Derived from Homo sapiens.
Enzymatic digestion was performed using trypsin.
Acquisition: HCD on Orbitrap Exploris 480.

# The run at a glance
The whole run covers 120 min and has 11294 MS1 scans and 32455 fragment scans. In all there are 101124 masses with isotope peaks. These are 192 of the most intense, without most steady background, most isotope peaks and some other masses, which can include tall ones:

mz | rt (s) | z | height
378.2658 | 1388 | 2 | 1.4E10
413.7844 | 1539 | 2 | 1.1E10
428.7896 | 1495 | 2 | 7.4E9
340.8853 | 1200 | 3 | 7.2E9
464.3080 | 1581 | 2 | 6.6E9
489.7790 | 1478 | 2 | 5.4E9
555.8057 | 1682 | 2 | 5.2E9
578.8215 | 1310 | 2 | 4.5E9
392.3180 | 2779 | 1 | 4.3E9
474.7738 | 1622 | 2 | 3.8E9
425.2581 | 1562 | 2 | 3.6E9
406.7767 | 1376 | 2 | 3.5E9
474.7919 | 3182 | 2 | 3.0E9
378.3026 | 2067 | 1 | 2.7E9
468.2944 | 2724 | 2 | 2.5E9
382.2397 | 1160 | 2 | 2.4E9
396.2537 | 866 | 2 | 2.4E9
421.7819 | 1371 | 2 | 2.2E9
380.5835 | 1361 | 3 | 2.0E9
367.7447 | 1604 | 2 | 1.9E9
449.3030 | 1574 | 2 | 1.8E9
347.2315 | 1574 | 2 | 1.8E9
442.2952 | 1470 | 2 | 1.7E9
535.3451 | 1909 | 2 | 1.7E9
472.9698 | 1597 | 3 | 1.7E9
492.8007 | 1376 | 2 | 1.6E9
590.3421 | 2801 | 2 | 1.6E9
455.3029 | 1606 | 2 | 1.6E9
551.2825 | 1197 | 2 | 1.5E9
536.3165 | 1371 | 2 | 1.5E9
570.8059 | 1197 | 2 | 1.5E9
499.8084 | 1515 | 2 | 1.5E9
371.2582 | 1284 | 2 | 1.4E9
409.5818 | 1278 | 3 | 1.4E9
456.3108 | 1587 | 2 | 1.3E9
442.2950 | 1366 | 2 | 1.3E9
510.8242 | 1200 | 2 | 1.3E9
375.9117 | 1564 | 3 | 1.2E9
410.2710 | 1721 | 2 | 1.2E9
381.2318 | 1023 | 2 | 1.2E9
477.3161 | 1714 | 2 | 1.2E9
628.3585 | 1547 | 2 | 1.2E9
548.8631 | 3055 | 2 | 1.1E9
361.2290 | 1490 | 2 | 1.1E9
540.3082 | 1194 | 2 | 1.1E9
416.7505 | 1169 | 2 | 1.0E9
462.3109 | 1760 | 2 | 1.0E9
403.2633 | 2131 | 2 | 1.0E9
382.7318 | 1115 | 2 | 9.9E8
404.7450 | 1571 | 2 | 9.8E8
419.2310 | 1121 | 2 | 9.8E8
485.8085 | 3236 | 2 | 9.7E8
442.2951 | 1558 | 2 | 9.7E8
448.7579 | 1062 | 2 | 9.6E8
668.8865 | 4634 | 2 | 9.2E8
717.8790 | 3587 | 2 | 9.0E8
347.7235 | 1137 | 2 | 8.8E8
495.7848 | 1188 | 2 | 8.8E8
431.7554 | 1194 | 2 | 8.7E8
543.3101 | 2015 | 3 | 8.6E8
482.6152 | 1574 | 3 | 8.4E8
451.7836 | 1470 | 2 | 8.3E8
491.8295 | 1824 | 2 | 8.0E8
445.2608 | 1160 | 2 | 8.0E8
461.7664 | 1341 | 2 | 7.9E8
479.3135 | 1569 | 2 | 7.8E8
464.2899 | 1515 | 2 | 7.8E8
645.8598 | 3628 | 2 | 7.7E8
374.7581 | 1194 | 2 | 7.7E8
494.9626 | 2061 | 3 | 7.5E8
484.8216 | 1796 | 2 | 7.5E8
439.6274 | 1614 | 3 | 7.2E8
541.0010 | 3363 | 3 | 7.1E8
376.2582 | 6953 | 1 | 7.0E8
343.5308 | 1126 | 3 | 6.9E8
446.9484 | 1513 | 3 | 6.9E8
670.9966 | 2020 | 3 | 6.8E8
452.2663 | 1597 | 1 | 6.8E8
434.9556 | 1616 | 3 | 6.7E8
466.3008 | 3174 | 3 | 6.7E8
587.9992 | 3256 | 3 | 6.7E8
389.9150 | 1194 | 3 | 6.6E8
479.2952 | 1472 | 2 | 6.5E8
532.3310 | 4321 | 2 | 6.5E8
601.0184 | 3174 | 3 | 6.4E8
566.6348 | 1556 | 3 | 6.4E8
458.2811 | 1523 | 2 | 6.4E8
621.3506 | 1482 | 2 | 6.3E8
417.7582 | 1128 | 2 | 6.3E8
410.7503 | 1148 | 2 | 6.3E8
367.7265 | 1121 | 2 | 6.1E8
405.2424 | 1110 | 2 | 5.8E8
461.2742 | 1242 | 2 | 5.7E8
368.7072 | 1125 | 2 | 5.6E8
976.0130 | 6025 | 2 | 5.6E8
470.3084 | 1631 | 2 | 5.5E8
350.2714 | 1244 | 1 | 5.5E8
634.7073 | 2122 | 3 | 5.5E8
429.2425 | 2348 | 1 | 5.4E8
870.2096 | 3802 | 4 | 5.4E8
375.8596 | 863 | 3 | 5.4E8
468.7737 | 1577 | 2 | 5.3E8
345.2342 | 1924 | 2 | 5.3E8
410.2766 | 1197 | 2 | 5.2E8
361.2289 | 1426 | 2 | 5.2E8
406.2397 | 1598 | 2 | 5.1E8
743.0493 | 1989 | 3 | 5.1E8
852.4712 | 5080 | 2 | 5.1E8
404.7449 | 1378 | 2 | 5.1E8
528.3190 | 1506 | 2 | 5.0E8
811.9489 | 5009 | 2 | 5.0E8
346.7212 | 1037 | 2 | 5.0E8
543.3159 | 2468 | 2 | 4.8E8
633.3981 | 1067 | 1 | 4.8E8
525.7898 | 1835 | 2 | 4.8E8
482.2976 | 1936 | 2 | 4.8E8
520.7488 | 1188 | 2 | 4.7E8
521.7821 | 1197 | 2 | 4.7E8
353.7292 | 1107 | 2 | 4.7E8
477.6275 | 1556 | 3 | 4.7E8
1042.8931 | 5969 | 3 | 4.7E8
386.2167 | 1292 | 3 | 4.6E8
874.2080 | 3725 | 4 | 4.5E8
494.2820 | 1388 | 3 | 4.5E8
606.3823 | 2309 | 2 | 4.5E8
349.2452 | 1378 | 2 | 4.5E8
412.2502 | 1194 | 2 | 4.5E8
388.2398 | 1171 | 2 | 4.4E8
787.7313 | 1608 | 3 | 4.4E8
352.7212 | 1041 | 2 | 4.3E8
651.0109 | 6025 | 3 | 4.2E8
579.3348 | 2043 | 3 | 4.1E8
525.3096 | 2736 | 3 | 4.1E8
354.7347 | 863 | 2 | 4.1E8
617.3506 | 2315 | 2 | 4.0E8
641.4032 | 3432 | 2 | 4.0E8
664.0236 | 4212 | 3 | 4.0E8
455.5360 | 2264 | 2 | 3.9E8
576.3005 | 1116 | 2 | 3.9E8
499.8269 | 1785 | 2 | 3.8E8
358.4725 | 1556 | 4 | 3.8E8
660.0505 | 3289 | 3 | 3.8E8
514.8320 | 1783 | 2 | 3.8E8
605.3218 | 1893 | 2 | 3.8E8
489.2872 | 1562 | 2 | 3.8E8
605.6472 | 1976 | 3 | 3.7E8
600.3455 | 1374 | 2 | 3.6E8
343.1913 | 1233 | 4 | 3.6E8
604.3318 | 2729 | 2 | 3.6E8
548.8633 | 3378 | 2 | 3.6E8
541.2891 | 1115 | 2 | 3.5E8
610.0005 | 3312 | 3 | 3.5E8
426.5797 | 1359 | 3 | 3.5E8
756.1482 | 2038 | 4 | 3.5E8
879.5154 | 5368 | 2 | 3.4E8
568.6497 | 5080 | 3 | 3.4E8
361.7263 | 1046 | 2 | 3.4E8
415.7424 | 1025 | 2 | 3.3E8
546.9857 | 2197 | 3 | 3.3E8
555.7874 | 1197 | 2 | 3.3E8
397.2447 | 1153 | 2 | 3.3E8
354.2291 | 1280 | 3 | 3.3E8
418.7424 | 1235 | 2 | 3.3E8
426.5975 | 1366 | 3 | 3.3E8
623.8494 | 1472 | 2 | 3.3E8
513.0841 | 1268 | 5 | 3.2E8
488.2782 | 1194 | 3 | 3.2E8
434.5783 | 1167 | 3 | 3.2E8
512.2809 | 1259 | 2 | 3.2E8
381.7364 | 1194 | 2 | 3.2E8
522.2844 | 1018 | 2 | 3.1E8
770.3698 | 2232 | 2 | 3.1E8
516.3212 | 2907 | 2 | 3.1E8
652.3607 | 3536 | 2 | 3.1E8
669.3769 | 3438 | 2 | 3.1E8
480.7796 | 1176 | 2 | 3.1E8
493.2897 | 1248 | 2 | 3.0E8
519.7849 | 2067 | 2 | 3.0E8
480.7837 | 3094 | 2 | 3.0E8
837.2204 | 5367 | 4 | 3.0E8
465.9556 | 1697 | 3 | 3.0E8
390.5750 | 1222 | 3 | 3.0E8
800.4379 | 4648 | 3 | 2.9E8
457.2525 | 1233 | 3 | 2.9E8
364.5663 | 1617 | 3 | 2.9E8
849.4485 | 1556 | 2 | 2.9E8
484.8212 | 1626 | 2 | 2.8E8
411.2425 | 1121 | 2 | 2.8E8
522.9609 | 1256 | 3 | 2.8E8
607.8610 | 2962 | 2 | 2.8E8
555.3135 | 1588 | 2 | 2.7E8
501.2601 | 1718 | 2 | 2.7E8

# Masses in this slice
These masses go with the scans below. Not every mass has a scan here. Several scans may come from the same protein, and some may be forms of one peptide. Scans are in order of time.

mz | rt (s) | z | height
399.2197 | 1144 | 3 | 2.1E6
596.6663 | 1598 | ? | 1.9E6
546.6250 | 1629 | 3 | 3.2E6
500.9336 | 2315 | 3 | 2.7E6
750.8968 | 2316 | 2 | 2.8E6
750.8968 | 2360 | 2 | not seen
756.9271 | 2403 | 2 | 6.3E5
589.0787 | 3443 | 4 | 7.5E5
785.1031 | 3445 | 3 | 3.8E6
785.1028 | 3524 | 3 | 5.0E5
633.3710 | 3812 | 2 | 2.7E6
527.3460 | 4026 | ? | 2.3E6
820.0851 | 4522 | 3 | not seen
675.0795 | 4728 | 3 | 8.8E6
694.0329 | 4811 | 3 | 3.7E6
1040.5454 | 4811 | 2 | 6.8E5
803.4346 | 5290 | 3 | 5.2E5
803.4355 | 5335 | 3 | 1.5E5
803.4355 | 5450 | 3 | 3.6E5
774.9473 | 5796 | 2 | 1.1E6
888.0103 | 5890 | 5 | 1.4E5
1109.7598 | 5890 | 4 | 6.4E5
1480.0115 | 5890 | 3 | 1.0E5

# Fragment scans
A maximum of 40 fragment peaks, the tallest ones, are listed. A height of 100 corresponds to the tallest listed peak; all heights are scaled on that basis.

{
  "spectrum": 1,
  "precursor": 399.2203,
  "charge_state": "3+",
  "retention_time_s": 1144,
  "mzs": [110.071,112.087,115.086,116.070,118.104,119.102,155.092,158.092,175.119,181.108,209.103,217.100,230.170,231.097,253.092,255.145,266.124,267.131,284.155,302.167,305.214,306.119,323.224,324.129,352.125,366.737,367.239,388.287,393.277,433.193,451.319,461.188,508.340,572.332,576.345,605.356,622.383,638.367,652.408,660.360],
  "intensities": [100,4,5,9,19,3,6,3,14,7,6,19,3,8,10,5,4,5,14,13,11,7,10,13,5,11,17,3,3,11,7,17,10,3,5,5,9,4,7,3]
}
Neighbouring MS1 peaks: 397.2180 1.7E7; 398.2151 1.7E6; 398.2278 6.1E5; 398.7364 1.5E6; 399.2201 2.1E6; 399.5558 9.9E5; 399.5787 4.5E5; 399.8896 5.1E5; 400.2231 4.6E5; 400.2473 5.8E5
What it could be:
1. HDAHLNGK[TMTpro] (very strong, 99%)
From: Apolipoprotein B-100 (APOB, P04114)
Fragment annotation: 110.071 = imm H; 181.108 = internal AH-CO; 209.103 = internal AH; 231.097 = b_4++; 253.092 = b_2; 305.214 = cleaved tag; 306.119 = b_3-H2O; 324.129 = b_3; 433.193 = a_4; 451.319 = y_1; 461.188 = b_4; 508.340 = y_2; 605.356 = y_3-NH3; 622.383 = y_3

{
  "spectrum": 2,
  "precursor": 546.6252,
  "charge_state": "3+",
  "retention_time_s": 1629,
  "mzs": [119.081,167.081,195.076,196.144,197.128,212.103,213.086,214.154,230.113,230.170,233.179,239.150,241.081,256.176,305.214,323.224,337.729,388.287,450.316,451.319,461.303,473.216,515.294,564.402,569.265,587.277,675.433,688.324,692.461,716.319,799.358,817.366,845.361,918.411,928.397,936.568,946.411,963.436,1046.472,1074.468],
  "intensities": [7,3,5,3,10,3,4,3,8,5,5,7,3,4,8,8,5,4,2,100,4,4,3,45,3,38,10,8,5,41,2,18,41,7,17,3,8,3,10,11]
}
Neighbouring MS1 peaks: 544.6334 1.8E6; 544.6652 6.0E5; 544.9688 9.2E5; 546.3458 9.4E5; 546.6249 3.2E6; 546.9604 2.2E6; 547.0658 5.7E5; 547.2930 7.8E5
What it could be:
1. VRESDEETQIK[TMTpro] (very strong, 99%)
From: Apolipoprotein B-100 (APOB, P04114)
Fragment annotation: 212.103 = internal TQ-H2O; 230.113 = internal TQ; 239.150 = b_2-NH3; 256.176 = b_2; 305.214 = cleaved tag; 451.319 = y_1; 564.402 = y_2; 569.265 = b_5-H2O; 587.277 = b_5; 675.433 = y_3-NH3; 688.324 = a_6; 692.461 = y_3; 716.319 = b_6; 817.366 = a_7; 845.361 = b_7; 918.411 = a_8; 928.397 = b_8-H2O; 946.411 = b_8; 1046.472 = a_9; 1074.468 = b_9

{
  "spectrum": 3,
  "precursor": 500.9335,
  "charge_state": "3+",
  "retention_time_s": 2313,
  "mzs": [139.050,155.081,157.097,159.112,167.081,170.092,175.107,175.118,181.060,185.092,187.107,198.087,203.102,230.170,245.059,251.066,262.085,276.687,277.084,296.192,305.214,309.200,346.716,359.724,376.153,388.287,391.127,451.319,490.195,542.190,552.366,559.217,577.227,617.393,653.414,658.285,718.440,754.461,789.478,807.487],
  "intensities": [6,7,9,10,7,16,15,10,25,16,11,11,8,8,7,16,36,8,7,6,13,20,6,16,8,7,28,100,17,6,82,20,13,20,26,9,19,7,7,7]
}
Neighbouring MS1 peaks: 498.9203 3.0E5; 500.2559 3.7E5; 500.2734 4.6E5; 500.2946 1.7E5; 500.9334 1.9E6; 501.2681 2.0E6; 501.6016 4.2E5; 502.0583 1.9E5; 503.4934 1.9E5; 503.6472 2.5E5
What it could be:
1. NM[Oxidation]EVSVATTTK[TMTpro] (very strong, 99%)
From: Apolipoprotein B-100 (APOB, P04114)
Fragment annotation: 159.112 = internal VS-CO; 175.107 = internal TT-CO; 185.092 = internal TT-H2O; 187.107 = internal VS; 198.087 = b_2-CH4SO; 203.102 = internal TT; 245.059 = b_2-NH3; 262.085 = b_2; 276.687 = y_2++; 277.084 = internal M[Oxidation]E; 305.214 = cleaved tag; 376.153 = internal M[Oxidation]EV; 391.127 = b_3; 451.319 = y_1; 490.195 = b_4; 552.366 = y_2; 559.217 = b_5-H2O; 577.227 = b_5; 653.414 = y_3; 658.285 = b_6-H2O; 754.461 = y_4; 807.487 = y_5-H2O

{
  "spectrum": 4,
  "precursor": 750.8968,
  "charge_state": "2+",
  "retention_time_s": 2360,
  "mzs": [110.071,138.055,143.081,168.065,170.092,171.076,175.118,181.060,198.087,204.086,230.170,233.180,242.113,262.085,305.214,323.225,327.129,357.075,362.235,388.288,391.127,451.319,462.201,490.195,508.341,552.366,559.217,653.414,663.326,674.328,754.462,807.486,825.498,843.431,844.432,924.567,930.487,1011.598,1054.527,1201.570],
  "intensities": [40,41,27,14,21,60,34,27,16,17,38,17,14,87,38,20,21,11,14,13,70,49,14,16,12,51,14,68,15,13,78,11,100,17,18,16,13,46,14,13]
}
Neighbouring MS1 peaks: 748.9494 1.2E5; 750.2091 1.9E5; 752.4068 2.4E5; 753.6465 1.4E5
The same neutral mass as scan 3, in a different charge state. Shared peaks include that scan's b_2, b_3, b_4, y_1, y_2, y_3 and y_4.
What it could be:
1. NM[Oxidation]EVSVATTTK[TMTpro] (very strong, 99%)
From: Apolipoprotein B-100 (APOB, P04114)
Fragment annotation: 198.087 = b_2-CH4SO; 262.085 = b_2; 305.214 = cleaved tag; 327.129 = b_3-CH4SO; 391.127 = b_3; 451.319 = y_1; 462.201 = a_4; 490.195 = b_4; 552.366 = y_2; 559.217 = b_5-H2O; 653.414 = y_3; 754.462 = y_4; 807.486 = y_5-H2O; 825.498 = y_5; 924.567 = y_6; 1011.598 = y_7

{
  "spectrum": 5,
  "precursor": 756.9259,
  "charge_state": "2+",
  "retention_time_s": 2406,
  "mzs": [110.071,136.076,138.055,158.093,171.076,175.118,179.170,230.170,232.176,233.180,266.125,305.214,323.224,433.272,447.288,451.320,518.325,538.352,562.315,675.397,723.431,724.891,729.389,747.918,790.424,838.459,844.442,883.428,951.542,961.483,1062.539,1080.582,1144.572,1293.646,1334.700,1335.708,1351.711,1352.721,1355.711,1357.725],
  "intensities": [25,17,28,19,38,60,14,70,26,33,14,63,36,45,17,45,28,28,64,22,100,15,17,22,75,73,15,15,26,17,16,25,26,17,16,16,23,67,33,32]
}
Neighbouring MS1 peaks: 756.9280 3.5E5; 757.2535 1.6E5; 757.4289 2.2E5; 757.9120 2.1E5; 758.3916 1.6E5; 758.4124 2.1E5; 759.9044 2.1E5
What it could be:
1. [TMTpro]-QELN[Deamidated]GNTK[TMTpro] (very strong, 99%)
From: Apolipoprotein B-100 (APOB, P04114)
Fragment annotation: 305.214 = cleaved tag; 433.272 = b_1; 451.320 = y_1; 562.315 = b_2; 675.397 = b_3; 723.431 = y_4; 747.918 = parent-H2O++; 790.424 = b_4; 838.459 = y_5; 951.542 = y_6; 961.483 = b_6; 1062.539 = b_7; 1080.582 = y_7

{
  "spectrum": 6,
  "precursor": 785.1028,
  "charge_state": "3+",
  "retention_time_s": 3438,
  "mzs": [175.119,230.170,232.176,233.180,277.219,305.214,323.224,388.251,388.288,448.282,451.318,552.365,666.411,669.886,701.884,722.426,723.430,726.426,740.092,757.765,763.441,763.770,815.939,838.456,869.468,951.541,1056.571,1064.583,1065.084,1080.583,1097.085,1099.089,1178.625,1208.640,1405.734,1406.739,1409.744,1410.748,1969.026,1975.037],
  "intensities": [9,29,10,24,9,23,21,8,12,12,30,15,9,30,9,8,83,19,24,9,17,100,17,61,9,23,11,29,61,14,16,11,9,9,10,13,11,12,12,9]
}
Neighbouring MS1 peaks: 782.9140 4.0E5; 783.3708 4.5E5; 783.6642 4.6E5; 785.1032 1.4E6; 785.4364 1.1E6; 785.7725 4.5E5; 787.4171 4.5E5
Compared with scan 5, the neutral mass is about 840.45 Da heavier. Recurring here: that scan's y_1, y_4, y_5, y_6 and y_7.
What it could be:
1. [TMTpro]-M[Oxidation]NFK[TMTpro]QELN[Deamidated]GNTK[TMTpro] (very strong, 99%)
From: Apolipoprotein B-100 (APOB, P04114)
Fragment annotation: 305.214 = cleaved tag; 451.318 = y_1; 552.365 = y_2; 666.411 = y_3; 701.884 = b_6++; 723.430 = y_4; 763.770 = parent-CH4SO+++; 815.939 = b_8++; 838.456 = y_5; 951.541 = y_6; 1080.583 = y_7; 1208.640 = y_8

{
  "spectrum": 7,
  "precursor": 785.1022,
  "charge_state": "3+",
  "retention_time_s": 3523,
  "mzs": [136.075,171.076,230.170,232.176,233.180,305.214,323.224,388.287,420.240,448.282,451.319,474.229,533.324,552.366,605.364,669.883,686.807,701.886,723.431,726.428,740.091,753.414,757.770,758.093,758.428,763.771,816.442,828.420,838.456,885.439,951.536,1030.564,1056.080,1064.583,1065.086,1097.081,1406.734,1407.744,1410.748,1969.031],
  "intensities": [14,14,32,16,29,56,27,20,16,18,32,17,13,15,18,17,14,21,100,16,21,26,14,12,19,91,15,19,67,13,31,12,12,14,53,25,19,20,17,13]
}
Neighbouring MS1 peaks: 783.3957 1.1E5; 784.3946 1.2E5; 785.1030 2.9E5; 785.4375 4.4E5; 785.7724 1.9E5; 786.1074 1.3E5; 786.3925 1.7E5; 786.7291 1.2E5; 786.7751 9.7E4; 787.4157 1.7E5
Same precursor as scan 6. Recurring here: that scan's b_6++, y_1, y_2, y_4, y_5 and y_6.
What it could be:
1. [TMTpro]-M[Oxidation]NFK[TMTpro]QELN[Deamidated]GNTK[TMTpro] (moderate, 70%)
From: Apolipoprotein B-100 (APOB, P04114), if the peptide is right
Fragment annotation: 305.214 = cleaved tag; 451.319 = y_1; 552.366 = y_2; 701.886 = b_6++; 723.431 = y_4; 758.428 = b_7++; 763.771 = parent-CH4SO+++; 838.456 = y_5; 951.536 = y_6

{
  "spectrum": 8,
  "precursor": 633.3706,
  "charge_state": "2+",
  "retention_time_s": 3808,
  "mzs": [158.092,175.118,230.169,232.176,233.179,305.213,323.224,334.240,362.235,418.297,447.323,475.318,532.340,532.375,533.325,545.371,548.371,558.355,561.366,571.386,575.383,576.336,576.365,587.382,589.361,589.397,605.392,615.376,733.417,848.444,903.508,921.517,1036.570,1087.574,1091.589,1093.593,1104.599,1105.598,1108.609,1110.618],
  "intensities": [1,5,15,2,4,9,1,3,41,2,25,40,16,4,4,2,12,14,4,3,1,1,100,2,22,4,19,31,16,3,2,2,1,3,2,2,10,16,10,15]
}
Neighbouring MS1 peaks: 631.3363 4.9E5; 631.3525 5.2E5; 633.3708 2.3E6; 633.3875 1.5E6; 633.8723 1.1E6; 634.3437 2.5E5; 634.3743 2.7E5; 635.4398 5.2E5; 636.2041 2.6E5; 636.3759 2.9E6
What it could be:
1. [TMTpro]-LDVTTSIGR (strong, 90%)
From: Apolipoprotein B-100 (APOB, P04114)
Fragment annotation: 158.092 = y_1-NH3; 175.118 = y_1; 305.213 = cleaved tag; 418.297 = b_1; 533.325 = b_2; 733.417 = y_7; 848.444 = y_8; 903.508 = b_6-H2O; 921.517 = b_6

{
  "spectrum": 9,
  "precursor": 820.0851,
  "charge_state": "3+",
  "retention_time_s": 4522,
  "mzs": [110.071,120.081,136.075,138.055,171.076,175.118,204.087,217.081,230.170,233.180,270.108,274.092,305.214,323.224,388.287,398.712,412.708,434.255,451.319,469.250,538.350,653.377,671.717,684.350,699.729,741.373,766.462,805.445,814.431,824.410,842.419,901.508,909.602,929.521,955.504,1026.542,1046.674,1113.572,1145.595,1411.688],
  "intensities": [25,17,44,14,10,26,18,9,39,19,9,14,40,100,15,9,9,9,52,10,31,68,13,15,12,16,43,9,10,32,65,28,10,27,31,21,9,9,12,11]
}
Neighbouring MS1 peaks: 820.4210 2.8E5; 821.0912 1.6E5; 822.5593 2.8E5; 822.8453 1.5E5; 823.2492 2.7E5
What it could be:
1. [TMTpro]-EYSGTIASEAN[Deamidated]TYLN[Deamidated]SK[TMTpro] (strong, 95%)
From: Apolipoprotein B-100 (APOB, P04114)
Fragment annotation: 136.075 = imm Y; 217.081 = internal SE; 305.214 = cleaved tag; 434.255 = b_1; 451.319 = y_1; 538.350 = y_2; 653.377 = y_3; 684.350 = b_3; 741.373 = b_4; 766.462 = y_4; 824.410 = b_5-H2O; 842.419 = b_5; 929.521 = y_5; 955.504 = b_6; 1026.542 = b_7; 1113.572 = b_8; 1145.595 = y_7

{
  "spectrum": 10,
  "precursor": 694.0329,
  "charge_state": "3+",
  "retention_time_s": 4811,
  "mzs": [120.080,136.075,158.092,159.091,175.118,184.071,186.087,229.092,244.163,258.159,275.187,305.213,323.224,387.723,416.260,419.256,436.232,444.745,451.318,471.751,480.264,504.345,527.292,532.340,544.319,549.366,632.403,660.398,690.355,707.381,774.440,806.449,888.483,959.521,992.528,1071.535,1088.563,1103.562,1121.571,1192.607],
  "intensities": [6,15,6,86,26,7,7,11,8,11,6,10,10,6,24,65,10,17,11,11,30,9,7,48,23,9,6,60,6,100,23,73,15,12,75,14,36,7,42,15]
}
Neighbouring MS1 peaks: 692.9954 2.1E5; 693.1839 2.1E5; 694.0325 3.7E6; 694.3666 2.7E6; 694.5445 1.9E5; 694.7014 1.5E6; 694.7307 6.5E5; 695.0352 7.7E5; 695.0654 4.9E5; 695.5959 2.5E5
What it could be:
1. [TMTpro]-NLQNNAEWVYQGAIR (very strong, 99%)
From: Apolipoprotein B-100 (APOB, P04114)
Fragment annotation: 136.075 = imm Y; 158.092 = y_1-NH3; 159.091 = imm W; 175.118 = y_1; 186.087 = internal NA; 229.092 = internal NN; 305.213 = cleaved tag; 416.260 = y_4; 419.256 = b_1; 504.345 = a_2; 527.292 = y_5-NH3; 532.340 = b_2; 544.319 = y_5; 632.403 = a_3; 660.398 = b_3; 690.355 = y_6-NH3; 707.381 = y_6; 774.440 = b_4; 806.449 = y_7; 888.483 = b_5; 959.521 = b_6; 992.528 = y_8; 1071.535 = b_7-NH3; 1088.563 = b_7; 1103.562 = y_9-H2O; 1121.571 = y_9; 1192.607 = y_10

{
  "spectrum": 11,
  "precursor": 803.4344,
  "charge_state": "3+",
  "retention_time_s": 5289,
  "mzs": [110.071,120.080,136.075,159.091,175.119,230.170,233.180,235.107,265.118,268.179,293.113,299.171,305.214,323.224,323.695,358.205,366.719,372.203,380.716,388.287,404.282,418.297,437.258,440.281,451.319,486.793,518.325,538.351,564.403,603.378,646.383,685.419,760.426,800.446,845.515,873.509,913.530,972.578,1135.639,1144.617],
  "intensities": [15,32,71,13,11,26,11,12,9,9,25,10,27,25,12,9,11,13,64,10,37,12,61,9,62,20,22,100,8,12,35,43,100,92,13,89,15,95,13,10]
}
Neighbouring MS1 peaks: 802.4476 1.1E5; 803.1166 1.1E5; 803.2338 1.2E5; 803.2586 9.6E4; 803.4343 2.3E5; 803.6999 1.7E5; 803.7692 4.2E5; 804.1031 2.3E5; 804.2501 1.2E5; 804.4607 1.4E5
What it could be:
1. [TMTpro]-VNQNLVYESGSLN[Deamidated]FSK[TMTpro] (very strong, 99%)
From: Apolipoprotein B-100 (APOB, P04114)
Fragment annotation: 120.080 = imm F; 136.075 = imm Y; 235.107 = internal FS; 265.118 = internal YE-CO; 293.113 = internal YE; 305.214 = cleaved tag; 404.282 = b_1; 451.319 = y_1; 518.325 = b_2; 538.351 = y_2; 646.383 = b_3; 685.419 = y_3; 760.426 = b_4; 800.446 = y_4; 845.515 = a_5; 873.509 = b_5; 913.530 = y_5; 972.578 = b_6; 1135.639 = b_7; 1144.617 = y_8

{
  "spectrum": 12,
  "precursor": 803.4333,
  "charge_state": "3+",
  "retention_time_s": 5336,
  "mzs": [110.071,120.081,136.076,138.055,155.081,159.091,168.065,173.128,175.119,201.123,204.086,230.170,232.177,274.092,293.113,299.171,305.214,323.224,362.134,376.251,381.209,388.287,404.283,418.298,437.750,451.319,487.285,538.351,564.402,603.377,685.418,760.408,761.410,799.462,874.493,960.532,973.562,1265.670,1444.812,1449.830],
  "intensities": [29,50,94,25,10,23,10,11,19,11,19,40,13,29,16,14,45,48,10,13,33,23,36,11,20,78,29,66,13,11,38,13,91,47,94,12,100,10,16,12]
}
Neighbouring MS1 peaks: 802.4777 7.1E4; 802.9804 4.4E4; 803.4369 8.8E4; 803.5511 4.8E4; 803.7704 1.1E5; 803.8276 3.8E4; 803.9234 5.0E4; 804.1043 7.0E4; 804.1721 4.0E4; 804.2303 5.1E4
Same precursor as scan 11. A modification may sit on another residue here, which would move the fragments between the two sites. The peaks in common include that scan's b_1, y_1, y_2 and y_3.
What it could be:
1. [TMTpro]-VNQN[Deamidated]LVYESGSLNFSK[TMTpro] (weak, 50%)
2. [TMTpro]-VN[Deamidated]QNLVYESGSLNFSK[TMTpro] (very weak, 30%)
3. [TMTpro]-VNQ[Deamidated]NLVYESGSLNFSK[TMTpro] (very weak, 15%)
Positional isomers that this scan does not fully resolve.
From: Apolipoprotein B-100 (APOB, P04114)
Fragment annotation, taking the likeliest candidate: 120.081 = imm F; 136.076 = imm Y; 173.128 = internal SL-CO; 201.123 = internal SL; 293.113 = internal YE; 305.214 = cleaved tag; 404.283 = b_1; 451.319 = y_1; 538.351 = y_2; 685.418 = y_3; 761.410 = b_4; 799.462 = y_4; 874.493 = b_5; 973.562 = b_6; 1265.670 = b_8

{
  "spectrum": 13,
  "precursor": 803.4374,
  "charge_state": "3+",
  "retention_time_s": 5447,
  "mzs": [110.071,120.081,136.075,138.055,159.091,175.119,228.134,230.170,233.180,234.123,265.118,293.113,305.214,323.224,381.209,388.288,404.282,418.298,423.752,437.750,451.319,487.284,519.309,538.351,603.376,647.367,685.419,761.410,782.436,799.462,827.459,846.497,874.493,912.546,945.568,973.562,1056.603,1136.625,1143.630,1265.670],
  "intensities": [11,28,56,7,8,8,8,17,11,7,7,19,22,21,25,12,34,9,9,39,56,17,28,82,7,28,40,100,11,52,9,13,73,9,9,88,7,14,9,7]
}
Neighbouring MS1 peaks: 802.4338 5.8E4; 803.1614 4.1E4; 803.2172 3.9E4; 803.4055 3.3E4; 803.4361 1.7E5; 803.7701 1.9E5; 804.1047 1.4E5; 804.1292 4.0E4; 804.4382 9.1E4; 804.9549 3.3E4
Same precursor as scan 11, but 3 min later. A modification may sit on another residue here, which would move the fragments between the two sites. Recurring here: that scan's b_1, y_1, y_2 and y_3.
What it could be:
1. [TMTpro]-VN[Deamidated]QNLVYESGSLNFSK[TMTpro] (very strong, 98%)
From: Apolipoprotein B-100 (APOB, P04114)
Fragment annotation: 120.081 = imm F; 136.075 = imm Y; 228.134 = internal NL; 265.118 = internal YE-CO; 293.113 = internal YE; 305.214 = cleaved tag; 404.282 = b_1; 451.319 = y_1; 519.309 = b_2; 538.351 = y_2; 647.367 = b_3; 685.419 = y_3; 761.410 = b_4; 782.436 = y_4-NH3; 799.462 = y_4; 846.497 = a_5; 874.493 = b_5; 912.546 = y_5; 945.568 = a_6; 973.562 = b_6; 1056.603 = y_7; 1136.625 = b_7; 1143.630 = y_8; 1265.670 = b_8

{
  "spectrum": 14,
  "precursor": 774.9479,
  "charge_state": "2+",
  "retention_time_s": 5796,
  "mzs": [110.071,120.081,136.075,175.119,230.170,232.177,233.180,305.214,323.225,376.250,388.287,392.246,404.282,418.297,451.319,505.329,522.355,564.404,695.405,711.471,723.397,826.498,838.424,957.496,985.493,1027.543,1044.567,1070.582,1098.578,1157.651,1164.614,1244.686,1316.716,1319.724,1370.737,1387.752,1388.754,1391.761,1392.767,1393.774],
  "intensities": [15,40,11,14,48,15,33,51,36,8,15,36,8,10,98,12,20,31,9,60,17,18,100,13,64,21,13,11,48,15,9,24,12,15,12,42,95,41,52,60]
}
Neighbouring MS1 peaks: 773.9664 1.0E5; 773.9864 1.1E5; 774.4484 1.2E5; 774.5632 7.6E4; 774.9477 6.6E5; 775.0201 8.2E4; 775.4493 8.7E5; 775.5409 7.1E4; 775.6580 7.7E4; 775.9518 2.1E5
What it could be:
1. [TMTpro]-SLW[Dioxidation]DFLK[TMTpro] (strong, 90%)
From: Apolipoprotein B-100 (APOB, P04114)
Fragment annotation: 120.081 = imm F; 305.214 = cleaved tag; 392.246 = b_1; 451.319 = y_1; 505.329 = b_2; 564.404 = y_2; 695.405 = a_3; 711.471 = y_3; 723.397 = b_3; 826.498 = y_4; 838.424 = b_4; 957.496 = a_5; 985.493 = b_5; 1027.543 = y_5-NH3; 1044.567 = y_5; 1070.582 = a_6; 1098.578 = b_6; 1157.651 = y_6

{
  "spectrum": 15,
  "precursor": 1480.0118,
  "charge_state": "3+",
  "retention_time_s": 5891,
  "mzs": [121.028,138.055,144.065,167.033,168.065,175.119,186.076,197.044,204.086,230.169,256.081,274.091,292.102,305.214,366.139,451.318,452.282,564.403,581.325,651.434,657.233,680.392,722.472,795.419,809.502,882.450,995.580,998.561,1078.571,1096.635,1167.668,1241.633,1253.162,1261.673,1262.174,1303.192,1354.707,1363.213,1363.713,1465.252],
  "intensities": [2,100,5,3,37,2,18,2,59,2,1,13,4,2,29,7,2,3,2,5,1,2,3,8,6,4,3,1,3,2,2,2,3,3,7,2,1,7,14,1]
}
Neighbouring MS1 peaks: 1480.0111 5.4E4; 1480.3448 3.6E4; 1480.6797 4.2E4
What it could be:
1. [TMTpro]-FEVDSPVYN[Glycan:HexNAc4Hex5NeuAc1]ATWSASLK[TMTpro] with an M+2 precursor (strong, 90%)
From: Apolipoprotein B-100 (APOB, P04114)
Fragment annotation: 138.055 = ox HexNAc fragment; 144.065 = ox HexNAc fragment; 168.065 = ox HexNAc-2H2O; 186.076 = ox HexNAc-H2O; 204.086 = ox HexNAc; 274.091 = ox NeuAc-H2O; 292.102 = ox NeuAc; 305.214 = cleaved tag; 366.139 = ox HexHexNAc; 451.318 = y_1; 452.282 = b_1; 564.403 = y_2; 581.325 = b_2; 651.434 = y_3; 657.233 = ox HexHexNAcNeuAc; 680.392 = b_3; 722.472 = y_4; 795.419 = b_4; 809.502 = y_5; 882.450 = b_5; 995.580 = y_6; 1078.571 = b_7; 1096.635 = y_7; 1167.668 = y_8; 1241.633 = b_8; 1261.673 = Y0++; 1262.174 = Y0++ isotope; 1363.213 = Y1++; 1363.713 = Y1++ isotope

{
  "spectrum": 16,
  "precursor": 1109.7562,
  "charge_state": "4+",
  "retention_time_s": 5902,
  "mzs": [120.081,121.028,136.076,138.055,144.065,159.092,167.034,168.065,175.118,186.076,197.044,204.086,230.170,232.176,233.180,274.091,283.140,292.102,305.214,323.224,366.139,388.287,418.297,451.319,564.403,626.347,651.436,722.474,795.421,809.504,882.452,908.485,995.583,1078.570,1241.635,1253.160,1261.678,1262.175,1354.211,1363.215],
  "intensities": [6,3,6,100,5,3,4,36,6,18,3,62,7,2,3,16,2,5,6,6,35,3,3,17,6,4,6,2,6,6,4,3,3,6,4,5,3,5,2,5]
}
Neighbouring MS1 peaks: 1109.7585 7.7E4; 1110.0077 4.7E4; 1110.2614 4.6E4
What it could be:
1. [TMTpro]-FEVDSPVYN[Glycan:HexNAc4Hex5NeuAc1]ATWSASLK[TMTpro] (strong, 90%)
From: Apolipoprotein B-100 (APOB, P04114)
Fragment annotation: 120.081 = imm F; 136.076 = imm Y; 138.055 = ox HexNAc fragment; 144.065 = ox HexNAc fragment; 159.092 = imm W; 168.065 = ox HexNAc-2H2O; 186.076 = ox HexNAc-H2O; 204.086 = ox HexNAc; 274.091 = ox NeuAc-H2O; 292.102 = ox NeuAc; 305.214 = cleaved tag; 366.139 = ox HexHexNAc; 451.319 = y_1; 564.403 = y_2; 651.436 = y_3; 722.474 = y_4; 795.421 = b_4; 809.504 = y_5; 882.452 = b_5; 995.583 = y_6; 1078.570 = b_7; 1241.635 = b_8; 1261.678 = Y0++; 1262.175 = Y0++ isotope; 1363.215 = Y1++

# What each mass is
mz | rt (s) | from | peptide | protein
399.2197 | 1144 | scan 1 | HDAHLNGK[TMTpro] | APOB
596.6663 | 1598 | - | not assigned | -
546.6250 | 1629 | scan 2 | VRESDEETQIK[TMTpro] | APOB
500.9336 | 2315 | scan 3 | NM[Oxidation]EVSVATTTK[TMTpro] | APOB
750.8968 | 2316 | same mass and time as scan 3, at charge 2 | NM[Oxidation]EVSVATTTK[TMTpro] | APOB
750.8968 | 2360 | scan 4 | NM[Oxidation]EVSVATTTK[TMTpro] | APOB
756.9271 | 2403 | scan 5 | [TMTpro]-QELN[Deamidated]GNTK[TMTpro] | APOB
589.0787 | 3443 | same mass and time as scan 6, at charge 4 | [TMTpro]-M[Oxidation]NFK[TMTpro]QELN[Deamidated]GNTK[TMTpro] | APOB
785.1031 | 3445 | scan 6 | [TMTpro]-M[Oxidation]NFK[TMTpro]QELN[Deamidated]GNTK[TMTpro] | APOB
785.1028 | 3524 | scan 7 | [TMTpro]-M[Oxidation]NFK[TMTpro]QELN[Deamidated]GNTK[TMTpro] (uncertain) | APOB, if the peptide is right
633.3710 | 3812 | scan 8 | [TMTpro]-LDVTTSIGR | APOB
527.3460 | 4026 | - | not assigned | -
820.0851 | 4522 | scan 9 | [TMTpro]-EYSGTIASEAN[Deamidated]TYLN[Deamidated]SK[TMTpro] | APOB
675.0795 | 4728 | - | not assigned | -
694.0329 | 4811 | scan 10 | [TMTpro]-NLQNNAEWVYQGAIR | APOB
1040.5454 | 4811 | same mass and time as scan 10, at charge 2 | [TMTpro]-NLQNNAEWVYQGAIR | APOB
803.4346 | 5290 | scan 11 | [TMTpro]-VNQNLVYESGSLN[Deamidated]FSK[TMTpro] | APOB
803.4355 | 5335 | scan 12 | [TMTpro]-VNQN[Deamidated]LVYESGSLNFSK[TMTpro] (site uncertain) | APOB
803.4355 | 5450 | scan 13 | [TMTpro]-VN[Deamidated]QNLVYESGSLNFSK[TMTpro] | APOB
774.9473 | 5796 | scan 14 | [TMTpro]-SLW[Dioxidation]DFLK[TMTpro] | APOB
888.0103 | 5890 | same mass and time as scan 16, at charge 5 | [TMTpro]-FEVDSPVYN[Glycan:HexNAc4Hex5NeuAc1]ATWSASLK[TMTpro] | APOB
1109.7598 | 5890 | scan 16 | [TMTpro]-FEVDSPVYN[Glycan:HexNAc4Hex5NeuAc1]ATWSASLK[TMTpro] | APOB
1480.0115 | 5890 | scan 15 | [TMTpro]-FEVDSPVYN[Glycan:HexNAc4Hex5NeuAc1]ATWSASLK[TMTpro] with an M+2 precursor | APOB

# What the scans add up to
- Scans 1, 2, 3, 4, 5, 6, 8, 9, 10, 11, 12, 13, 14, 15 and 16: 11 peptides of Apolipoprotein B-100 (APOB, P04114). These scans cover residues 2970-2985, 3021-3028, 3420-3430, 3438-3449, 3508-3524, 3683-3698, 3887-3903, 4045-4055 and 4107-4121 of its 4563 residues. Scan 7 may belong here too.